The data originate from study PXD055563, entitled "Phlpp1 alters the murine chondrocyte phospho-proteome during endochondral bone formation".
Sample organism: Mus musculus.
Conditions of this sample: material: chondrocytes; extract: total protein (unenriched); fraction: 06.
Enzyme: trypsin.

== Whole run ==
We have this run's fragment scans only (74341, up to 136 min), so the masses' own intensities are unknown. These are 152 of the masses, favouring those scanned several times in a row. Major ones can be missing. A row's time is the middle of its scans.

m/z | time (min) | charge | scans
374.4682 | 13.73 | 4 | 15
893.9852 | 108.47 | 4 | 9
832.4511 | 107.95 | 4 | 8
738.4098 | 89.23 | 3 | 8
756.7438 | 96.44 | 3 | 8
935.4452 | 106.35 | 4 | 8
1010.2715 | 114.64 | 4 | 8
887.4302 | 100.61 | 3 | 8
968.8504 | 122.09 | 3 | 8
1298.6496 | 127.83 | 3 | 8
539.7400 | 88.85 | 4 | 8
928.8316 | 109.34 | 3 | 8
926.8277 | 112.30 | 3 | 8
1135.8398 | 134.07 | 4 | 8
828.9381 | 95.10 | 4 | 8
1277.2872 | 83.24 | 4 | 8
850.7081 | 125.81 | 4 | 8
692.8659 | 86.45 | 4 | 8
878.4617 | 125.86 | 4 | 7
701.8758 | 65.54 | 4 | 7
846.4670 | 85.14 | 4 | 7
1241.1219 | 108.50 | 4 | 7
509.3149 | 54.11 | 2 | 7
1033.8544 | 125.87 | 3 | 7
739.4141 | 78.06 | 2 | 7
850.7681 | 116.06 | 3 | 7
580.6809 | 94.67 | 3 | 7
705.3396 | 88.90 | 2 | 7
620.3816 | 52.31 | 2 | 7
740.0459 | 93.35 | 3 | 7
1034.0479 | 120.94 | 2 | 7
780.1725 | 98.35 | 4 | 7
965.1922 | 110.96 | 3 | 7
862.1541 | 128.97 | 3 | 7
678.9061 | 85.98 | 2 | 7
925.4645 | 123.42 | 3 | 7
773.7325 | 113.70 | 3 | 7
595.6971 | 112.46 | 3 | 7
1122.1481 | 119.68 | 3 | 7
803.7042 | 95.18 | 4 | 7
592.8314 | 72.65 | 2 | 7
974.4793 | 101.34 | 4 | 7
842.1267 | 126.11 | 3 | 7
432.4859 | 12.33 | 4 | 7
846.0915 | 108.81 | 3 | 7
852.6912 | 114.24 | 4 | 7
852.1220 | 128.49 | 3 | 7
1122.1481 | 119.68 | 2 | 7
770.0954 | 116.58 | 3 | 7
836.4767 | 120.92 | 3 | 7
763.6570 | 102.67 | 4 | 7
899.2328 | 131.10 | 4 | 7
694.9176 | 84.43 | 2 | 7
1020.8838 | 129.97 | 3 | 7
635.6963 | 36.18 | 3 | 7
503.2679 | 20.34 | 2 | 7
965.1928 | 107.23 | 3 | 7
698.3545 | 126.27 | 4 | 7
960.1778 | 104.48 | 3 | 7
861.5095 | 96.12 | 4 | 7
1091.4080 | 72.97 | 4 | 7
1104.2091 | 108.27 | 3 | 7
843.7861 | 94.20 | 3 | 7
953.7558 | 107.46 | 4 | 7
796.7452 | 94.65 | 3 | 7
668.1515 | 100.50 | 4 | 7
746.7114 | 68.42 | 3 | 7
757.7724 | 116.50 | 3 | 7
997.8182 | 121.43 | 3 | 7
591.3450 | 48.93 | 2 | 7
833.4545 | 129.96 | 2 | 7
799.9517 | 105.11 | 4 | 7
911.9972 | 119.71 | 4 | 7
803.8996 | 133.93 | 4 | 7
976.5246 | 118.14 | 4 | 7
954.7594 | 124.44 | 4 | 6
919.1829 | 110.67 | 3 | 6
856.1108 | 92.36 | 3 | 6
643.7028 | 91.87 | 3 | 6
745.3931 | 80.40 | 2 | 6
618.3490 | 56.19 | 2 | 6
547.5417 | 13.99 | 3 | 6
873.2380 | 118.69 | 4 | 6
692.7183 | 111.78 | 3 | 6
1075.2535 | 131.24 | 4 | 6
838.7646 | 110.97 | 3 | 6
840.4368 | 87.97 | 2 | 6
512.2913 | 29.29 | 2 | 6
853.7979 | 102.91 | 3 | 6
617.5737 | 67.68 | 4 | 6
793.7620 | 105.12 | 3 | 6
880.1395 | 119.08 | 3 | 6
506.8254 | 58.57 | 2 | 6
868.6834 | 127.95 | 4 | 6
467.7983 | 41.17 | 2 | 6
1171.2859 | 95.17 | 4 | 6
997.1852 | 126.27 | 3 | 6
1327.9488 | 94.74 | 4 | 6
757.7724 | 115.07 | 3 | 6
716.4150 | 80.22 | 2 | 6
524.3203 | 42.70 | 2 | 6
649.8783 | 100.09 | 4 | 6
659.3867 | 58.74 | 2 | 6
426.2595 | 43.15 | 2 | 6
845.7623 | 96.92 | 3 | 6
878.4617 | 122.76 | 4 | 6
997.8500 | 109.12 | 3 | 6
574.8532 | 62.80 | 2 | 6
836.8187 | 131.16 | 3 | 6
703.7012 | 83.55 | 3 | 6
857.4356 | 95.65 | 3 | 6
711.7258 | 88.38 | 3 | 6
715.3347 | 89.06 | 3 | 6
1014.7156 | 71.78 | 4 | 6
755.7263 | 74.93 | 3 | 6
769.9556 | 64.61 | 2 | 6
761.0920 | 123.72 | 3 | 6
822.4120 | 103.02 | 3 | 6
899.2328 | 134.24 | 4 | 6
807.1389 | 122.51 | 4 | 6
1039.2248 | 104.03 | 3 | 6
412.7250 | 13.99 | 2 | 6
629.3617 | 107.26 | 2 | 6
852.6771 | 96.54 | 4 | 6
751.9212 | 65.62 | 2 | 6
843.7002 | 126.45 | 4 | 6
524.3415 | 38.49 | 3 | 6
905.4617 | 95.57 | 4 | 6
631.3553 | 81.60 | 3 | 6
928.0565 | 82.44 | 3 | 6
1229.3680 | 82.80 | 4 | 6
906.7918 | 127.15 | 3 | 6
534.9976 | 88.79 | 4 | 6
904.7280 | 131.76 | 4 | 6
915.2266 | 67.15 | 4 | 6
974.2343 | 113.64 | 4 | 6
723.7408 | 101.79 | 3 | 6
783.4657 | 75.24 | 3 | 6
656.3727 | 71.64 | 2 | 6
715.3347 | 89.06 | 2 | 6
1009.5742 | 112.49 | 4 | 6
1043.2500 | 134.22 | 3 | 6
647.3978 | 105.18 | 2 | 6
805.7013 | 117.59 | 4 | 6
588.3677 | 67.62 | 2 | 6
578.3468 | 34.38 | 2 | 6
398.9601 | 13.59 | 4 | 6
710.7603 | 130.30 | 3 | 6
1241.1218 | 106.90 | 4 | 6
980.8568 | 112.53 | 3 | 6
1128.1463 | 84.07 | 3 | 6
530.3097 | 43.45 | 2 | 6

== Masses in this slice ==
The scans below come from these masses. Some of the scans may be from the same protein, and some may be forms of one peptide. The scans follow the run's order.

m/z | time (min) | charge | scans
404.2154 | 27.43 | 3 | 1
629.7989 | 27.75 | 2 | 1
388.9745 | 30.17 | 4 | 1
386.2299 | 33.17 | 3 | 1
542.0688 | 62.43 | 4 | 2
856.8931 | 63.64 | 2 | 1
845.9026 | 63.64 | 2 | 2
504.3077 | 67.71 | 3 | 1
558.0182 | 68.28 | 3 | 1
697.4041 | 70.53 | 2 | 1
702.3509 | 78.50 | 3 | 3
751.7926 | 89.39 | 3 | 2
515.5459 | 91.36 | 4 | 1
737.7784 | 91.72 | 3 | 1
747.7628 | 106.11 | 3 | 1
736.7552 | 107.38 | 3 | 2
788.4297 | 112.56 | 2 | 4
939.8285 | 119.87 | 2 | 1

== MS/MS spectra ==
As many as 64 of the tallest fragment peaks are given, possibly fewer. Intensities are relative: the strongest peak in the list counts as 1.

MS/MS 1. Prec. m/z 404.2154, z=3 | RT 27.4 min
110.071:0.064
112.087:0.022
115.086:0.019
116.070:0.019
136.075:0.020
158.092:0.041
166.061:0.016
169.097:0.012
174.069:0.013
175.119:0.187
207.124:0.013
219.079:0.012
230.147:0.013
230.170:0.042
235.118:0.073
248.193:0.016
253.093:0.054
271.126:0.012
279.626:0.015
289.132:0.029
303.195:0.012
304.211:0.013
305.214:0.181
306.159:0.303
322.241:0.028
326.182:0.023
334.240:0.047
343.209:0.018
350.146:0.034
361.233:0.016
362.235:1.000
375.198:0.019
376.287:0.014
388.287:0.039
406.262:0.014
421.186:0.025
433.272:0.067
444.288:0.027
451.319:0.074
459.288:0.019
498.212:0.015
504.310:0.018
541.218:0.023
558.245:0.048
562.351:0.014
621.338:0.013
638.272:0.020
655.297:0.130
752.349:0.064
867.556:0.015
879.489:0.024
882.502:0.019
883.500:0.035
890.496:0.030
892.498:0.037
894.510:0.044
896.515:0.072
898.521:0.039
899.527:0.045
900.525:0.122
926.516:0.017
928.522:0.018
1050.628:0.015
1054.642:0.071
Assigned peaks: y1 at 175.119 | y2 at 306.159 | y3 at 421.186 | y4 at 558.245 | y4++ at 279.626 | y5 at 655.297 | y6 at 752.349 | b1 at 362.235 | b2 at 459.288 | y1-NH3 at 158.092 | y2-NH3 at 289.132 | y4-NH3 at 541.218 | y5-NH3 at 638.272 | a1 at 334.240 | int. PH-CO at 207.124 | int. PH at 235.118 | int. HD at 253.093 | int. PHD at 350.146 | imm H at 110.071 | imm R-NH3 at 112.087 | whole tag at 305.214
Proposed sequence: (tmtpro)-GPPPHDMR
Estimated probability: 0.99
Source protein: Cleavage stimulation factor subunit 2 (Cstf2, Q8BIQ5)

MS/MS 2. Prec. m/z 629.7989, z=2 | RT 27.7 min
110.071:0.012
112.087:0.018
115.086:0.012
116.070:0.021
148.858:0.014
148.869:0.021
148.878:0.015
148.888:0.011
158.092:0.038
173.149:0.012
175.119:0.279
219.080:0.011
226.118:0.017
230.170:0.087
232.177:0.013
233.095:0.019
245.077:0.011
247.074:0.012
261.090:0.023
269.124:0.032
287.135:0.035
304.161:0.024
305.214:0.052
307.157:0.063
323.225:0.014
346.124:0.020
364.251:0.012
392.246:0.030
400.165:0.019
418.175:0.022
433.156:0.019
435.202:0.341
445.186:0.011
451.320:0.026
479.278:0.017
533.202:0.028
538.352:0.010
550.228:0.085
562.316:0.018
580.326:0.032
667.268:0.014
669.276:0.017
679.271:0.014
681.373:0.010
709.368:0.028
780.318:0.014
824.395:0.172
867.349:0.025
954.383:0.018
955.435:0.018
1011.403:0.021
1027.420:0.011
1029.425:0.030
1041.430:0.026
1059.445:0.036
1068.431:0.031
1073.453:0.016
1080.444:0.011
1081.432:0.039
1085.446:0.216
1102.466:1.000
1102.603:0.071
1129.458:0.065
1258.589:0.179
Assigned peaks: y1 at 175.119 | y2 at 304.161 | y3 at 435.202 | y4 at 550.228 | y5 at 679.271 | y6 at 780.318 | y7 at 867.349 | b1 at 392.246 | b2 at 479.278 | b3 at 580.326 | b4 at 709.368 | b5 at 824.395 | b6 at 955.435 | y1-NH3 at 158.092 | y2-NH3 at 287.135 | y3-NH3 at 418.175 | y4-NH3 at 533.202 | b3-H2O at 562.316 | a1 at 364.251 | a4 at 681.373 | precursor at 1258.589 | int. TED at 346.124 | int. STED at 433.156 | imm R-NH3 at 112.087 | whole tag at 305.214
Proposed sequence: (tmtpro)-SSTEDMER
Estimated probability: 0.99
Source protein: Endoplasmic reticulum protein SC65 (P3h4, Q8K2B0)

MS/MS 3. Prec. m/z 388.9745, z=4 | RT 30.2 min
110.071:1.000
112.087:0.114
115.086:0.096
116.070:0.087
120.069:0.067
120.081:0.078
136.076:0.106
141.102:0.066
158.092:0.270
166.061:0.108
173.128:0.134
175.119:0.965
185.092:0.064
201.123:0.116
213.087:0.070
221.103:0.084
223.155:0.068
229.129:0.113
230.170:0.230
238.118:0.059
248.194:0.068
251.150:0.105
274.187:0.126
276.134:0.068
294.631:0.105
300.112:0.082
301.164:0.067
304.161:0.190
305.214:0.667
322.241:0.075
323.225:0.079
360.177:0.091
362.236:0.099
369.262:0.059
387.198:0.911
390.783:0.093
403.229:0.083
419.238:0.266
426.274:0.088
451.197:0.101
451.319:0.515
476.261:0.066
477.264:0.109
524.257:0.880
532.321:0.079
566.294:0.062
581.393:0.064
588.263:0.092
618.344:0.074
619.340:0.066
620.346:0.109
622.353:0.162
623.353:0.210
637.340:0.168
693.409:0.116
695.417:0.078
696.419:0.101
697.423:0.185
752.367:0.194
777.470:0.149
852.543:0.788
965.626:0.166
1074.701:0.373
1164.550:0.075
Assigned peaks: y1 at 175.119 | y2 at 304.161 | y3 at 451.197 | y4++ at 294.631 | b1++ at 369.262 | b2 at 852.543 | b3 at 965.626 | y1-NH3 at 158.092 | y3-CH4SO at 387.198 | y4-CH4SO at 524.257 | y5-CH4SO at 637.340 | y6-CH4SO at 752.367 | imm H at 110.071 | imm R-NH3 at 112.087 | whole tag at 305.214
Proposed sequence: (tmtpro)-K(tmtpro)DLHM(ox)ER
Estimated probability: 0.99
Source protein: GTP-binding protein Rheb (Rheb, Q921J2)

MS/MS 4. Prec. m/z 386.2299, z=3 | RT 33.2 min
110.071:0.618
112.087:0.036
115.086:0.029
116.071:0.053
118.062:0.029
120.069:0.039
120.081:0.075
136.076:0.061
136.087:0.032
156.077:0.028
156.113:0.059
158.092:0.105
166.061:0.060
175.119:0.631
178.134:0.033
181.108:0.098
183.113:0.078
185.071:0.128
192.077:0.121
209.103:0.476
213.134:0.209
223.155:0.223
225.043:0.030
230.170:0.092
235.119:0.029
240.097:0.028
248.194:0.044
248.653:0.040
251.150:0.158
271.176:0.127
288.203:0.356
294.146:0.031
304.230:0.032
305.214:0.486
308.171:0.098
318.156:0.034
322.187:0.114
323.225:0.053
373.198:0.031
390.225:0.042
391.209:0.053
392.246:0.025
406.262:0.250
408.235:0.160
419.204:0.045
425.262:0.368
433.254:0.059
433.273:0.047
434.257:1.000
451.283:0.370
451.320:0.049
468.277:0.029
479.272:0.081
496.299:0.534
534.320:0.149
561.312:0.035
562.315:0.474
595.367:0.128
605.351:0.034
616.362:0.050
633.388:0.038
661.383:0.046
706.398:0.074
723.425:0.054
Assigned peaks: y1 at 175.119 | y2 at 288.203 | y3 at 425.262 | y3++ at 213.134 | y4 at 496.299 | y4++ at 248.653 | y5 at 595.367 | y6 at 723.425 | b1 at 434.257 | b2 at 562.315 | b3 at 661.383 | y1-NH3 at 158.092 | y2-NH3 at 271.176 | y3-NH3 at 408.235 | y4-NH3 at 479.272 | y6-NH3 at 706.398 | a1 at 406.262 | a2 at 534.320 | a3 at 633.388 | int. AH-CO at 181.108 | int. AH at 209.103 | int. HI-CO at 223.155 | int. HI at 251.150 | int. VAH at 308.171 | int. AHI at 322.187 | imm H at 110.071 | imm R-NH3 at 112.087 | whole tag at 305.214
Proposed sequence: (tmtpro)-EQVAHIR
Estimated probability: 0.99
Source protein: Serine/threonine-protein kinase 38-like (Stk38l, Q7TSE6)

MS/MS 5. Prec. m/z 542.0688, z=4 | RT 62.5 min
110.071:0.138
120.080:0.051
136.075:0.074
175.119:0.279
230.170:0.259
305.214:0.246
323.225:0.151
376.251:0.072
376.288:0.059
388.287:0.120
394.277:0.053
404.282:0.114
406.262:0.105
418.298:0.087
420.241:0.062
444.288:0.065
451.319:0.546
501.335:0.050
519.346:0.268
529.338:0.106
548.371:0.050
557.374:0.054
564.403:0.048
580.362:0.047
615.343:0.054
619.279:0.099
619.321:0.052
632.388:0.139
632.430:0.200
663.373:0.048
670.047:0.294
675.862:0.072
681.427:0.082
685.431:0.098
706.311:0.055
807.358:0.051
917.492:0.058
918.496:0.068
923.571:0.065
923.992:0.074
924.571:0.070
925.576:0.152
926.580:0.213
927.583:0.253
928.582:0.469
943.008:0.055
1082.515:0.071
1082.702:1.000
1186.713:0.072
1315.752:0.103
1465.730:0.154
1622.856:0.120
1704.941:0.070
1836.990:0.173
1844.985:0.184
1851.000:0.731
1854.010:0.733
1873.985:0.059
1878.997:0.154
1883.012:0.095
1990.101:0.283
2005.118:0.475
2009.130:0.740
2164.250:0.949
Assigned peaks: y1 at 175.119 | y7++ at 619.321 | y8++ at 675.862 | y11 at 1704.941 | b6++ at 529.338 | b7 at 1186.713 | b8 at 1315.752 | b2-NH3 at 557.374 | b3-NH3 at 685.431 | whole tag at 305.214
Proposed sequence: (tmtpro)-RLQLLEEENK(tmtpro)ER
Estimated probability: 0.90
Source protein: Mitochondrial fission factor (Mff, Q6PCP5)

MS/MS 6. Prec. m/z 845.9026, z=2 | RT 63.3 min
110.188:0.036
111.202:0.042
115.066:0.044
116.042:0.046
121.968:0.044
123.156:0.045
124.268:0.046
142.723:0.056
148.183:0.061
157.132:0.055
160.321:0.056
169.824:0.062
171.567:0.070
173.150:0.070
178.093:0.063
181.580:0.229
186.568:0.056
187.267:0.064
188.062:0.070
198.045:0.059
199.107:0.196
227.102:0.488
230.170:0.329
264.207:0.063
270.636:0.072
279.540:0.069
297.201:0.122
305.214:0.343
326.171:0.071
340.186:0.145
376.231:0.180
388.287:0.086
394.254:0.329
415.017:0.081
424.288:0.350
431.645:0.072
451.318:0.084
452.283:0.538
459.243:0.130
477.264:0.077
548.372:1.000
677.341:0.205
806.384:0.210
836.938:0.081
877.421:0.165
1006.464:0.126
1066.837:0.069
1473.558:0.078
Assigned peaks: y4 at 459.243 | b2 at 477.264 | b4 at 677.341 | b5 at 806.384 | b6 at 877.421 | b7 at 1006.464 | whole tag at 305.214
Proposed sequence: (tmtpro)-GDEAEAEPEPELT
Estimated probability: 0.90
Source protein: Endoplasmic reticulum protein SC65 (P3h4, Q8K2B0)

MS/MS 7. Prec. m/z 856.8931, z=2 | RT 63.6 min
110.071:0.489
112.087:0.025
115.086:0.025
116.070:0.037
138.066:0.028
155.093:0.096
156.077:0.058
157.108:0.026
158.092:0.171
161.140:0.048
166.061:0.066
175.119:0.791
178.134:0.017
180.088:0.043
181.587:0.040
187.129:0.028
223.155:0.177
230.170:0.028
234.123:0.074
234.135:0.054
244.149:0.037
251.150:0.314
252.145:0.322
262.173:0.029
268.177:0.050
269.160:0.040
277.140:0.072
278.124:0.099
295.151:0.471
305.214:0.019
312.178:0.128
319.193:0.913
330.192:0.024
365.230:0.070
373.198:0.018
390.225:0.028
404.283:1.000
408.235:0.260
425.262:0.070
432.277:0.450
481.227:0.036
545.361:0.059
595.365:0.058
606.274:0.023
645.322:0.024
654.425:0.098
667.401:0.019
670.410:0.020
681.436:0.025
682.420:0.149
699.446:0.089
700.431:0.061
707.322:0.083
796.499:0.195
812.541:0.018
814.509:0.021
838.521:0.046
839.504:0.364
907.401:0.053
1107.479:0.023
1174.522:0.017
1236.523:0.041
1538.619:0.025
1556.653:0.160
Assigned peaks: y4 at 481.227 | y6 at 707.322 | y8 at 907.401 | y10 at 1107.479 | y11 at 1236.523 | whole tag at 305.214
Proposed sequence: (tmtpro)-GDEAEAEPEPELT with a sodium ion in place of a proton (+21.982 Da) (unlocalised)
Estimated probability: 0.35
Not ruled out: something unlisted, 0.65
Source protein: Endoplasmic reticulum protein SC65 (P3h4, Q8K2B0), if the peptide is right

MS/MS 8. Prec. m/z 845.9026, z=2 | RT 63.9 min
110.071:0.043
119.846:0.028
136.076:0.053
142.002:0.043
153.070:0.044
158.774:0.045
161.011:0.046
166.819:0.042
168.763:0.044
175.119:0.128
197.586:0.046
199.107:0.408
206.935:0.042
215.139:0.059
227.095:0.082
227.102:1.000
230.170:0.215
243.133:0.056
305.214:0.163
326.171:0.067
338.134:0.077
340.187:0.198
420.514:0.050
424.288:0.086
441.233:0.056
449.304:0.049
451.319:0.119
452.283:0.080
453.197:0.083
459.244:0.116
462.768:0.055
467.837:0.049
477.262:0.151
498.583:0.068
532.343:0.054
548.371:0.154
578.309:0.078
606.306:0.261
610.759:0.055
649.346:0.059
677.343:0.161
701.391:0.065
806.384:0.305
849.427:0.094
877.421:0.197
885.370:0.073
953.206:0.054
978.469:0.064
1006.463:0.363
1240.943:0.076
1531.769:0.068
The same precursor as scan 6. The peaks in common include that scan's b2, b4, b5, b6, b7 and y4.
Assigned peaks: y4 at 459.244 | b2 at 477.262 | b3 at 606.306 | b4 at 677.343 | b5 at 806.384 | b6 at 877.421 | b7 at 1006.463 | y2-H2O at 215.139 | y4-H2O at 441.233 | a3 at 578.309 | a4 at 649.346 | a6 at 849.427 | a7 at 978.469 | int. PEL at 340.187 | int. EPEP at 453.197 | whole tag at 305.214
Proposed sequence: (tmtpro)-GDEAEAEPEPELT
Estimated probability: 0.99
Source protein: Endoplasmic reticulum protein SC65 (P3h4, Q8K2B0)

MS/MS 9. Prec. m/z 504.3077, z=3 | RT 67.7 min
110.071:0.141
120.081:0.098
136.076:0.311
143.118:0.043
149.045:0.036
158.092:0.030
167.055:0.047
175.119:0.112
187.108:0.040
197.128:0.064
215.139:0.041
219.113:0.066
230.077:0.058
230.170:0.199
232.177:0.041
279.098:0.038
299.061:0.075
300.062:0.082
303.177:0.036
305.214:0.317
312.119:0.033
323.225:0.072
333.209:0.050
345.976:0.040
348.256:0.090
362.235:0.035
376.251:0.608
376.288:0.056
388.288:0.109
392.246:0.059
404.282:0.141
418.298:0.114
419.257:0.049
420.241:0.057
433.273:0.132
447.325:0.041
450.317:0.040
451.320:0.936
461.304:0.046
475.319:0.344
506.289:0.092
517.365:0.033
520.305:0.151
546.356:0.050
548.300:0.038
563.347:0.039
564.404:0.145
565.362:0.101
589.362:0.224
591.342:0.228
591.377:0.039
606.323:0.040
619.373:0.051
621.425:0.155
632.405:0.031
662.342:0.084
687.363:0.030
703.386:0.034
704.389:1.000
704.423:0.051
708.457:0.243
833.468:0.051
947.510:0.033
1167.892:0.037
Assigned peaks: y1 at 451.320 | y2 at 564.404 | y3 at 621.425 | y4 at 708.457 | b1 at 376.251 | b2 at 475.319 | b3 at 589.362 | b4 at 704.389 | b7 at 947.510 | b4-NH3 at 687.363 | a1 at 348.256 | a2 at 447.325 | int. VS at 187.108 | int. ND at 230.077 | whole tag at 305.214
Proposed sequence: (tmtpro)-AVNDVSGLK(tmtpro)
Estimated probability: 0.99
Source protein: Probable rRNA-processing protein EBP2 (Ebna1bp2, Q9D903)

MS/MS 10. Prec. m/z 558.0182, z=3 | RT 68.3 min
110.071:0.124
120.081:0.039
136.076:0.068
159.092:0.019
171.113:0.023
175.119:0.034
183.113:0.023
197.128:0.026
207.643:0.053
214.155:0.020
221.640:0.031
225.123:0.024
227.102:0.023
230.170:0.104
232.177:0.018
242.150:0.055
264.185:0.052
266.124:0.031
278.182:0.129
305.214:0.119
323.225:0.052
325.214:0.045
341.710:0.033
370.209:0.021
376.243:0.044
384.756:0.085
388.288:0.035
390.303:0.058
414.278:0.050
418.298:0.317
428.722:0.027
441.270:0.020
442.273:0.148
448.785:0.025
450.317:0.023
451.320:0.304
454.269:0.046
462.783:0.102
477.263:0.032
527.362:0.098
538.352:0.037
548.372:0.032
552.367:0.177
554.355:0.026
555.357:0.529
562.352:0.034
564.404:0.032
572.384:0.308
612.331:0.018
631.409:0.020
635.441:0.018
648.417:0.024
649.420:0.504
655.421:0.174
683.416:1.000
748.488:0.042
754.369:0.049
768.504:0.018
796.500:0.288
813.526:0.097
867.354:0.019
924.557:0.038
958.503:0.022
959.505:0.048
Assigned peaks: y1 at 451.320 | y2 at 552.367 | y3 at 649.420 | y3++ at 325.214 | y4 at 748.488 | b1 at 418.298 | b2 at 555.357 | b2++ at 278.182 | b3 at 683.416 | b4 at 796.500 | b5 at 924.557 | b5++ at 462.783 | y3-H2O at 631.409 | b5-NH3++ at 454.269 | a1 at 390.303 | a2 at 527.362 | a3 at 655.421 | a4 at 768.504 | int. VP at 197.128 | int. QL-CO at 214.155 | int. QL at 242.150 | int. HQ at 266.124 | int. QLQ at 370.209 | imm H at 110.071 | whole tag at 305.214
Proposed sequence: (tmtpro)-LHQLQVPTK(tmtpro)
Estimated probability: 0.99
Source protein: Probable rRNA-processing protein EBP2 (Ebna1bp2, Q9D903)

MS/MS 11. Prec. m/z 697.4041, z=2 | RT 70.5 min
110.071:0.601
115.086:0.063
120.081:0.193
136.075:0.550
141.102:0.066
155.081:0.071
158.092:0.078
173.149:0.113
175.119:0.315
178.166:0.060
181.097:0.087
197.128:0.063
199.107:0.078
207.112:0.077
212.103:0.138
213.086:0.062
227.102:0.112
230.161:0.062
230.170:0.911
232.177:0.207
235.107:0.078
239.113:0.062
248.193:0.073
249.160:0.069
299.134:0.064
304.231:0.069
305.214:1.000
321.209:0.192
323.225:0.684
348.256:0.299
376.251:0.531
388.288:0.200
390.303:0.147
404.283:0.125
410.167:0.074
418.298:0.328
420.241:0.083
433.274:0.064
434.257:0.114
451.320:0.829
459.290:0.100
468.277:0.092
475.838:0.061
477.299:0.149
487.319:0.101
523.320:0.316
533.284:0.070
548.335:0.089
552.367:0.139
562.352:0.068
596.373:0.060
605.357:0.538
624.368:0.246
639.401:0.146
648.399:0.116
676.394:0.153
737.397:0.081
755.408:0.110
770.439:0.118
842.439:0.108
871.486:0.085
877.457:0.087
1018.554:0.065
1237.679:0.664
Assigned peaks: y1 at 451.320 | y2 at 552.367 | y3 at 639.401 | y4 at 770.439 | y5 at 871.486 | y6 at 1018.554 | b1 at 376.251 | b2 at 523.320 | b3 at 624.368 | b4 at 755.408 | b5 at 842.439 | b4-H2O at 737.397 | a1 at 348.256 | a3 at 596.373 | imm F at 120.081 | whole tag at 305.214
Proposed sequence: (tmtpro)-AFTMSTK(tmtpro)
Estimated probability: 0.99
Source protein: NPC intracellular cholesterol transporter 1 (Npc1, O35604)

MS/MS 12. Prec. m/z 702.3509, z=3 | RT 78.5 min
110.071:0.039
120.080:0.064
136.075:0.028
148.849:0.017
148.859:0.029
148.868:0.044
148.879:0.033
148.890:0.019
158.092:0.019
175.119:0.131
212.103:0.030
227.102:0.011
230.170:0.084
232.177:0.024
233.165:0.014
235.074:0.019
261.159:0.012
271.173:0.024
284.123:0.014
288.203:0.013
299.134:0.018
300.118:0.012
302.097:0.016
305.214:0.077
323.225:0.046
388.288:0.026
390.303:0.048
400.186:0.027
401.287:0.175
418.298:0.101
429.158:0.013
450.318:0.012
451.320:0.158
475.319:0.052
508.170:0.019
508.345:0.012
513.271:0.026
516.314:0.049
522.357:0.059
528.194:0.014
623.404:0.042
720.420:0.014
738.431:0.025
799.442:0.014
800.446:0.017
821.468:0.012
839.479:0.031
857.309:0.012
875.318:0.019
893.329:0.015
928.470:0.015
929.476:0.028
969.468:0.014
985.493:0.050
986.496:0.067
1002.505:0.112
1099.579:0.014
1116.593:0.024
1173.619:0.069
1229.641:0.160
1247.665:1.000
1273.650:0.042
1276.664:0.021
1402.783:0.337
Assigned peaks: y1 at 451.320 | y2 at 522.357 | y3 at 623.404 | y4 at 738.431 | y5 at 839.479 | y12++ at 799.442 | b2 at 235.074 | b5 at 508.170 | b9 at 893.329 | y4-H2O at 720.420 | y5-H2O at 821.468 | b9-H2O at 875.318 | imm F at 120.080 | whole tag at 305.214
Proposed sequence: M(ox)SASDPNSSIFLTDTAK(tmtpro)
Estimated probability: 0.90
Source protein: Tryptophan--tRNA ligase, cytoplasmic (Wars1, P32921)

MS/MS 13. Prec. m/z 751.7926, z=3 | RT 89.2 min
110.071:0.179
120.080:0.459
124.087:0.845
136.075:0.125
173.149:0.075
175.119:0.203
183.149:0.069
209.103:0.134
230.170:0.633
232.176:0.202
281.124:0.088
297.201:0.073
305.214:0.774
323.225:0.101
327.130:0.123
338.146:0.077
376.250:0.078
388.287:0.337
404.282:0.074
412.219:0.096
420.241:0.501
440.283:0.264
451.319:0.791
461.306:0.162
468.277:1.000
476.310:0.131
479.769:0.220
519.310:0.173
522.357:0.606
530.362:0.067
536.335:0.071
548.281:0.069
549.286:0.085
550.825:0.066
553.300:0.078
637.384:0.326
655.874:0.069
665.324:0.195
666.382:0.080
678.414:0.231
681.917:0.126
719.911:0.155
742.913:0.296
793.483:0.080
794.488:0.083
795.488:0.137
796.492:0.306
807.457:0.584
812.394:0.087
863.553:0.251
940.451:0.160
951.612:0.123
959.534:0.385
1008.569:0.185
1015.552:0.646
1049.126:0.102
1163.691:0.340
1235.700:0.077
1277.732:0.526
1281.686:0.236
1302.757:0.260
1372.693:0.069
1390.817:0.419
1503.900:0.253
Assigned peaks: y1 at 451.319 | y2 at 522.357 | y3 at 637.384 | y5 at 863.553 | y9 at 1302.757 | b1 at 420.241 | b2 at 519.310 | b3 at 951.612 | b3++ at 476.310 | b5 at 1163.691 | b6 at 1277.732 | b7 at 1390.817 | b8 at 1503.900 | int. PDN at 327.130 | int. PDNLL at 553.300 | int. PDNLLL at 666.382 | whole tag at 305.214
Proposed sequence: (tmtpro)-DVK(tmtpro)PDNLLLDAK(tmtpro)
Estimated probability: 0.99
Source protein: Serine/threonine-protein kinase 38-like (Stk38l, Q7TSE6)

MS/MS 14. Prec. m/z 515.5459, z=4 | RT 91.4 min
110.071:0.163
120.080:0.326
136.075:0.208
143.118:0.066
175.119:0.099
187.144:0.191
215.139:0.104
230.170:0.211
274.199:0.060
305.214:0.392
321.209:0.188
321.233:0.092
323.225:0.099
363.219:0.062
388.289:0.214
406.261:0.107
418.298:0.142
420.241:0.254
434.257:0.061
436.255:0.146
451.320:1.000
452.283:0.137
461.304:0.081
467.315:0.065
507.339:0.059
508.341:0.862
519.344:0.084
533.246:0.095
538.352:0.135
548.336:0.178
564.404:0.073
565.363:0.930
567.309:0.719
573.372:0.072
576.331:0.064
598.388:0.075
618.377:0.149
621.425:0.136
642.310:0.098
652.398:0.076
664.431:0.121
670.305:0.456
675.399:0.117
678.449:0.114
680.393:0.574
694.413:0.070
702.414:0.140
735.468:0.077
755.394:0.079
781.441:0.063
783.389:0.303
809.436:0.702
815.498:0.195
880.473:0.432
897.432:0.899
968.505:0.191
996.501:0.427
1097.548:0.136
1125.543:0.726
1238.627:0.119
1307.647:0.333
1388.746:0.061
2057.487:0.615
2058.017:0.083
Assigned peaks: y1 at 451.320 | y2 at 508.341 | y3 at 621.425 | b4 at 533.246 | b5 at 670.305 | b6 at 783.389 | b7 at 897.432 | b8 at 996.501 | b9 at 1125.543 | b10 at 1238.627 | b11-H2O at 1307.647 | a5 at 642.310 | a6 at 755.394 | a8 at 968.505 | a9 at 1097.548 | imm H at 110.071 | imm F at 120.080 | whole tag at 305.214
Proposed sequence: RDFNHINVELSLLGK(tmtpro)
Estimated probability: 0.99
Source protein: Large ribosomal subunit protein uL6 (Rpl9, P51410)

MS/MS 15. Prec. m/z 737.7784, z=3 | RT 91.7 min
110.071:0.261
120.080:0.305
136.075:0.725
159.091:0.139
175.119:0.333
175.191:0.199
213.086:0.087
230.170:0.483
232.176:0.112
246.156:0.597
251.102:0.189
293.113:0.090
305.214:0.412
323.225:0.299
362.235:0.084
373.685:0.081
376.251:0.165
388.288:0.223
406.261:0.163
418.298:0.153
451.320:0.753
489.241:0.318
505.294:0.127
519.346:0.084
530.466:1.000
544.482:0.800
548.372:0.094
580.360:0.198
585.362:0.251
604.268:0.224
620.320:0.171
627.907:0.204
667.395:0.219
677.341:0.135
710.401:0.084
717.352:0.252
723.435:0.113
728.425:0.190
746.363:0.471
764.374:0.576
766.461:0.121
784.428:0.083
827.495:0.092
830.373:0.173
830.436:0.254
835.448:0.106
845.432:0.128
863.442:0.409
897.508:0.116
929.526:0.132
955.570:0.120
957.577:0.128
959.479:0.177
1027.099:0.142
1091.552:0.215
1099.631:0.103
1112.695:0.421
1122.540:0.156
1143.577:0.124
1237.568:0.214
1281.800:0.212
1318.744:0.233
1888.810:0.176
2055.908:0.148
Assigned peaks: y1 at 451.320 | y2 at 580.360 | y3 at 667.395 | y4 at 766.461 | y5 at 929.526 | y7 at 1099.631 | b4 at 1112.695 | b5++ at 585.362 | b7++ at 723.435 | imm F at 120.080 | imm Y at 136.075 | whole tag at 305.214
Proposed sequence: (tmtpro)-K(tmtpro)FLDGIYVSEK(tmtpro)
Estimated probability: 0.99
Source protein: Large ribosomal subunit protein uL6 (Rpl9, P51410)
Further peaks fit a co-eluting peptide: (tmtpro)-AEDGSVIDYELIDQDAR, 3+, precursor 738.37. Ions: y1 at 175.119 | y2 at 246.156 | y4 at 489.241 | b2 at 505.294 | y5 at 604.268 | b3 at 620.320 | b4 at 677.341 | y6 at 717.352 | b5 at 764.374 | y7 at 830.436 | b6 at 863.442 | y8 at 959.479 | b8 at 1091.552 | y9 at 1122.540 | y10 at 1237.568

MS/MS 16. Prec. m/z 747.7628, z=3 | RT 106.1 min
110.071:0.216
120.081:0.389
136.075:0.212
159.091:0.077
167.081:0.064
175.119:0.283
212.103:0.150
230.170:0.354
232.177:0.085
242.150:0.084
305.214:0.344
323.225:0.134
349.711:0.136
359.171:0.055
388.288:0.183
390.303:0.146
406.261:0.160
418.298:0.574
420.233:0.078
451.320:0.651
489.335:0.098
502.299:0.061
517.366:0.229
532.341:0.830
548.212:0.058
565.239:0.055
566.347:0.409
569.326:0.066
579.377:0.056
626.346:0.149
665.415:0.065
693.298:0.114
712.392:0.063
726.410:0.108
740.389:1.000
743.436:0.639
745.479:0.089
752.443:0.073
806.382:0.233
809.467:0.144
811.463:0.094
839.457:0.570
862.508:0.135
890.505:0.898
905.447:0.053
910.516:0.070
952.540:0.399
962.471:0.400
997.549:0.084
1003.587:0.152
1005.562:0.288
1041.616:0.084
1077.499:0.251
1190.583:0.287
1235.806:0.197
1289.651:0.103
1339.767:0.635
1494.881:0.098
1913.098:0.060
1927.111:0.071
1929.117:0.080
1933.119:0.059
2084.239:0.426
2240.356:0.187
Assigned peaks: y1 at 451.320 | y2 at 566.347 | y3 at 665.415 | y4 at 752.443 | y5 at 809.467 | y6 at 910.516 | y7 at 997.549 | b1 at 418.298 | b2 at 532.341 | b4 at 743.436 | b5 at 890.505 | b6 at 1003.587 | b4-NH3 at 726.410 | a1 at 390.303 | a5 at 862.508 | int. PNF at 359.171 | int. FLQL at 502.299 | imm F at 120.081 | whole tag at 305.214
Proposed sequence: (tmtpro)-LNPNFLQLSTGSVDK(tmtpro)
Estimated probability: 0.99
Source protein: CCR4-NOT transcription complex subunit 4 (Cnot4, Q8BT14)

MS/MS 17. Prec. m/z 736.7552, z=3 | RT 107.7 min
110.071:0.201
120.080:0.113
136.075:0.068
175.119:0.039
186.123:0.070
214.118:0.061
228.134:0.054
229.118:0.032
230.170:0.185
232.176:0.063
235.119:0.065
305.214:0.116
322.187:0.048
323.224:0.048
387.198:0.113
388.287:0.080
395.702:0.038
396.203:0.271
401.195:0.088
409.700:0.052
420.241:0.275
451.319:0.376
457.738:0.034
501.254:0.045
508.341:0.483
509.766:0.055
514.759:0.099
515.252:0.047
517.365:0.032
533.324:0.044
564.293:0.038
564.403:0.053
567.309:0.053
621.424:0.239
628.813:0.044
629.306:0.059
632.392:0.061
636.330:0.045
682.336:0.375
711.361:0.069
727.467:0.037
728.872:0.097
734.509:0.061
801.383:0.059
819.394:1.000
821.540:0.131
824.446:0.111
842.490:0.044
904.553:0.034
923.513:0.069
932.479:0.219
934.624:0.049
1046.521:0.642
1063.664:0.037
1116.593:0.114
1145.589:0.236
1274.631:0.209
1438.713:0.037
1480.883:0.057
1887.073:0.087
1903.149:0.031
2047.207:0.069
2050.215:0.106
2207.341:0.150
Against scan 14, the neutral mass is about 149.09 Da heavier. Recurring here: that scan's y1, y2 and y3. Shifted by that mass: that scan's b4 to 682.336 (b3 here), b5 to 819.394 (b4 here), b6 to 932.479 (b5 here), b7 to 1046.521 (b6 here), b8 to 1145.589 (b7 here).
Assigned peaks: y1 at 451.319 | y2 at 508.341 | y3 at 621.424 | y4 at 734.509 | y5 at 821.540 | y6 at 934.624 | y7 at 1063.664 | b1 at 420.241 | b2 at 567.309 | b3 at 682.336 | b4 at 819.394 | b5 at 932.479 | b6 at 1046.521 | b7 at 1145.589 | b8 at 1274.631 | b4-H2O at 801.383 | b4-H2O++ at 401.195 | b5-H2O++ at 457.738 | b6-H2O++ at 514.759 | b6-NH3++ at 515.252 | b7-H2O++ at 564.293 | b8-H2O++ at 628.813 | b8-NH3++ at 629.306 | b10-H2O++ at 728.872 | int. NV-CO at 186.123 | int. NV at 214.118 | int. IN at 228.134 | int. VE at 229.118 | imm H at 110.071 | imm F at 120.080 | whole tag at 305.214
Proposed sequence: (tmtpro)-DFN(deam)HINVELSLLGK(tmtpro)
Estimated probability: 0.99
Source protein: Large ribosomal subunit protein uL6 (Rpl9, P51410)

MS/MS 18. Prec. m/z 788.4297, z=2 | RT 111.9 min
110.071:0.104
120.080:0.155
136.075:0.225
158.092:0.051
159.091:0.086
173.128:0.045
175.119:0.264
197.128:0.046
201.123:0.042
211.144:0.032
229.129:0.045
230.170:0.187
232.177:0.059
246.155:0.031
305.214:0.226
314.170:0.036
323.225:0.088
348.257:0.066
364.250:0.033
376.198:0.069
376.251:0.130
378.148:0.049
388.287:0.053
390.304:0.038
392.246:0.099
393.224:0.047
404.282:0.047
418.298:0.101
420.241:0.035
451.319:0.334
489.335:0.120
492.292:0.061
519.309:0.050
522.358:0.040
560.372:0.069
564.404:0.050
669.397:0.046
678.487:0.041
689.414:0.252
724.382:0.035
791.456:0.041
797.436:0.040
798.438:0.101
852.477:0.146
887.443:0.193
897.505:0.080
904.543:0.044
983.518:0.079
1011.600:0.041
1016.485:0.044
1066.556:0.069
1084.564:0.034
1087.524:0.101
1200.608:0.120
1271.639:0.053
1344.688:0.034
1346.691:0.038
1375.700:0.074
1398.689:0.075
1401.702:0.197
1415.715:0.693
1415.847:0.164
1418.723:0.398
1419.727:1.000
Assigned peaks: y1 at 175.119 | y2 at 246.155 | y3 at 393.224 | y4 at 492.292 | y6 at 724.382 | y7 at 887.443 | y8 at 1016.485 | y9 at 1087.524 | y10 at 1200.608 | b1 at 376.251 | b2 at 489.335 | b3 at 560.372 | b4 at 689.414 | b5 at 852.477 | b6 at 983.518 | b7 at 1084.564 | y1-NH3 at 158.092 | y2-NH3 at 229.129 | y3-NH3 at 376.198 | b7-H2O at 1066.556 | a1 at 348.257 | int. LAE at 314.170 | imm F at 120.080 | imm Y at 136.075 | whole tag at 305.214
Proposed sequence: (tmtpro)-ALAEYMTVFAR
Estimated probability: 0.99
Source protein: Endoplasmic reticulum protein SC65 (P3h4, Q8K2B0)

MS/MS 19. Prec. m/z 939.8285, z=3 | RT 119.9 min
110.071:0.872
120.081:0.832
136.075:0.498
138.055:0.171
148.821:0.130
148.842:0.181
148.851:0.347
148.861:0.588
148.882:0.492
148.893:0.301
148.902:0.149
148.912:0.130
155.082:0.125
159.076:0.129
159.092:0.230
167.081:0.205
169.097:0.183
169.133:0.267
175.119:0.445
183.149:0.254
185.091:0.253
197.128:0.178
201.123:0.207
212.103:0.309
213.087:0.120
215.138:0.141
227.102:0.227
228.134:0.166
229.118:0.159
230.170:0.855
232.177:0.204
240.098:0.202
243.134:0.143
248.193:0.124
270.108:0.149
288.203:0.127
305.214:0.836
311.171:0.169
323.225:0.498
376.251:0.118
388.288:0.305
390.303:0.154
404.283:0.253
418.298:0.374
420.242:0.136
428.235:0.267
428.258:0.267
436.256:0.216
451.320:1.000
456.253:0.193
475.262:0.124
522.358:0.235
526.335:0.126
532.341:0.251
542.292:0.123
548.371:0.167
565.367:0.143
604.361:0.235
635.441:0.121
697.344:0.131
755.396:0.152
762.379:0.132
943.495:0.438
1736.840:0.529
Assigned peaks: none
Proposed sequence: not identified

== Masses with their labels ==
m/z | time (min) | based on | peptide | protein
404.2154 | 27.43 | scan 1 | (tmtpro)-GPPPHDMR | Cstf2
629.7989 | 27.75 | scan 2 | (tmtpro)-SSTEDMER | P3h4
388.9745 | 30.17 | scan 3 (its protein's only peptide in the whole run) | (tmtpro)-K(tmtpro)DLHM(ox)ER | Rheb (rests on one peptide)
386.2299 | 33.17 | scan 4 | (tmtpro)-EQVAHIR | Stk38l
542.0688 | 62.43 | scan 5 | (tmtpro)-RLQLLEEENK(tmtpro)ER | Mff
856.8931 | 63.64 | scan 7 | (tmtpro)-GDEAEAEPEPELT + a sodium ion in place of a proton (+21.982 Da) (site open) (only a guess) | P3h4, if the peptide is right
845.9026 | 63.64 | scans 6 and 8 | (tmtpro)-GDEAEAEPEPELT | P3h4
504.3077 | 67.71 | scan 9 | (tmtpro)-AVNDVSGLK(tmtpro) | Ebna1bp2
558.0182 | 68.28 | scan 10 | (tmtpro)-LHQLQVPTK(tmtpro) | Ebna1bp2
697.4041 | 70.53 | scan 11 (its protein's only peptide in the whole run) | (tmtpro)-AFTMSTK(tmtpro) | Npc1 (rests on one peptide)
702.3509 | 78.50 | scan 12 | M(ox)SASDPNSSIFLTDTAK(tmtpro) | Wars1
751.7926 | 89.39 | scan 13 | (tmtpro)-DVK(tmtpro)PDNLLLDAK(tmtpro) | Stk38l
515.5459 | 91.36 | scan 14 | RDFNHINVELSLLGK(tmtpro) | Rpl9
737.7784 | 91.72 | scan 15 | (tmtpro)-K(tmtpro)FLDGIYVSEK(tmtpro) | Rpl9
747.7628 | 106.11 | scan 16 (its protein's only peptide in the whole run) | (tmtpro)-LNPNFLQLSTGSVDK(tmtpro) | Cnot4 (rests on one peptide)
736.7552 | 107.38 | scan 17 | (tmtpro)-DFN(deam)HINVELSLLGK(tmtpro) | Rpl9
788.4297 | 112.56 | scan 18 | (tmtpro)-ALAEYMTVFAR | P3h4
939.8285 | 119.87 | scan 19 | not assigned | -

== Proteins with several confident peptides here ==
- Scans 2, 6, 8 and 18: 3 peptides of Endoplasmic reticulum protein SC65 (P3h4, Q8K2B0). These scans cover residues 228-246 and 431-443 of its 443 residues. Scan 7 may belong here too.
- Scans 4 and 13: 2 peptides of Serine/threonine-protein kinase 38-like (Stk38l, Q7TSE6). These scans cover residues 130-136 and 213-224 of its 464 residues.
- Scans 9 and 10: 2 peptides of Probable rRNA-processing protein EBP2 (Ebna1bp2, Q9D903). These scans cover residues 46-54 and 123-131 of its 306 residues.
- Scans 14, 15 and 17: 3 peptides of Large ribosomal subunit protein uL6 (Rpl9, P51410). These scans cover residues 36-50 and 174-184 of its 192 residues.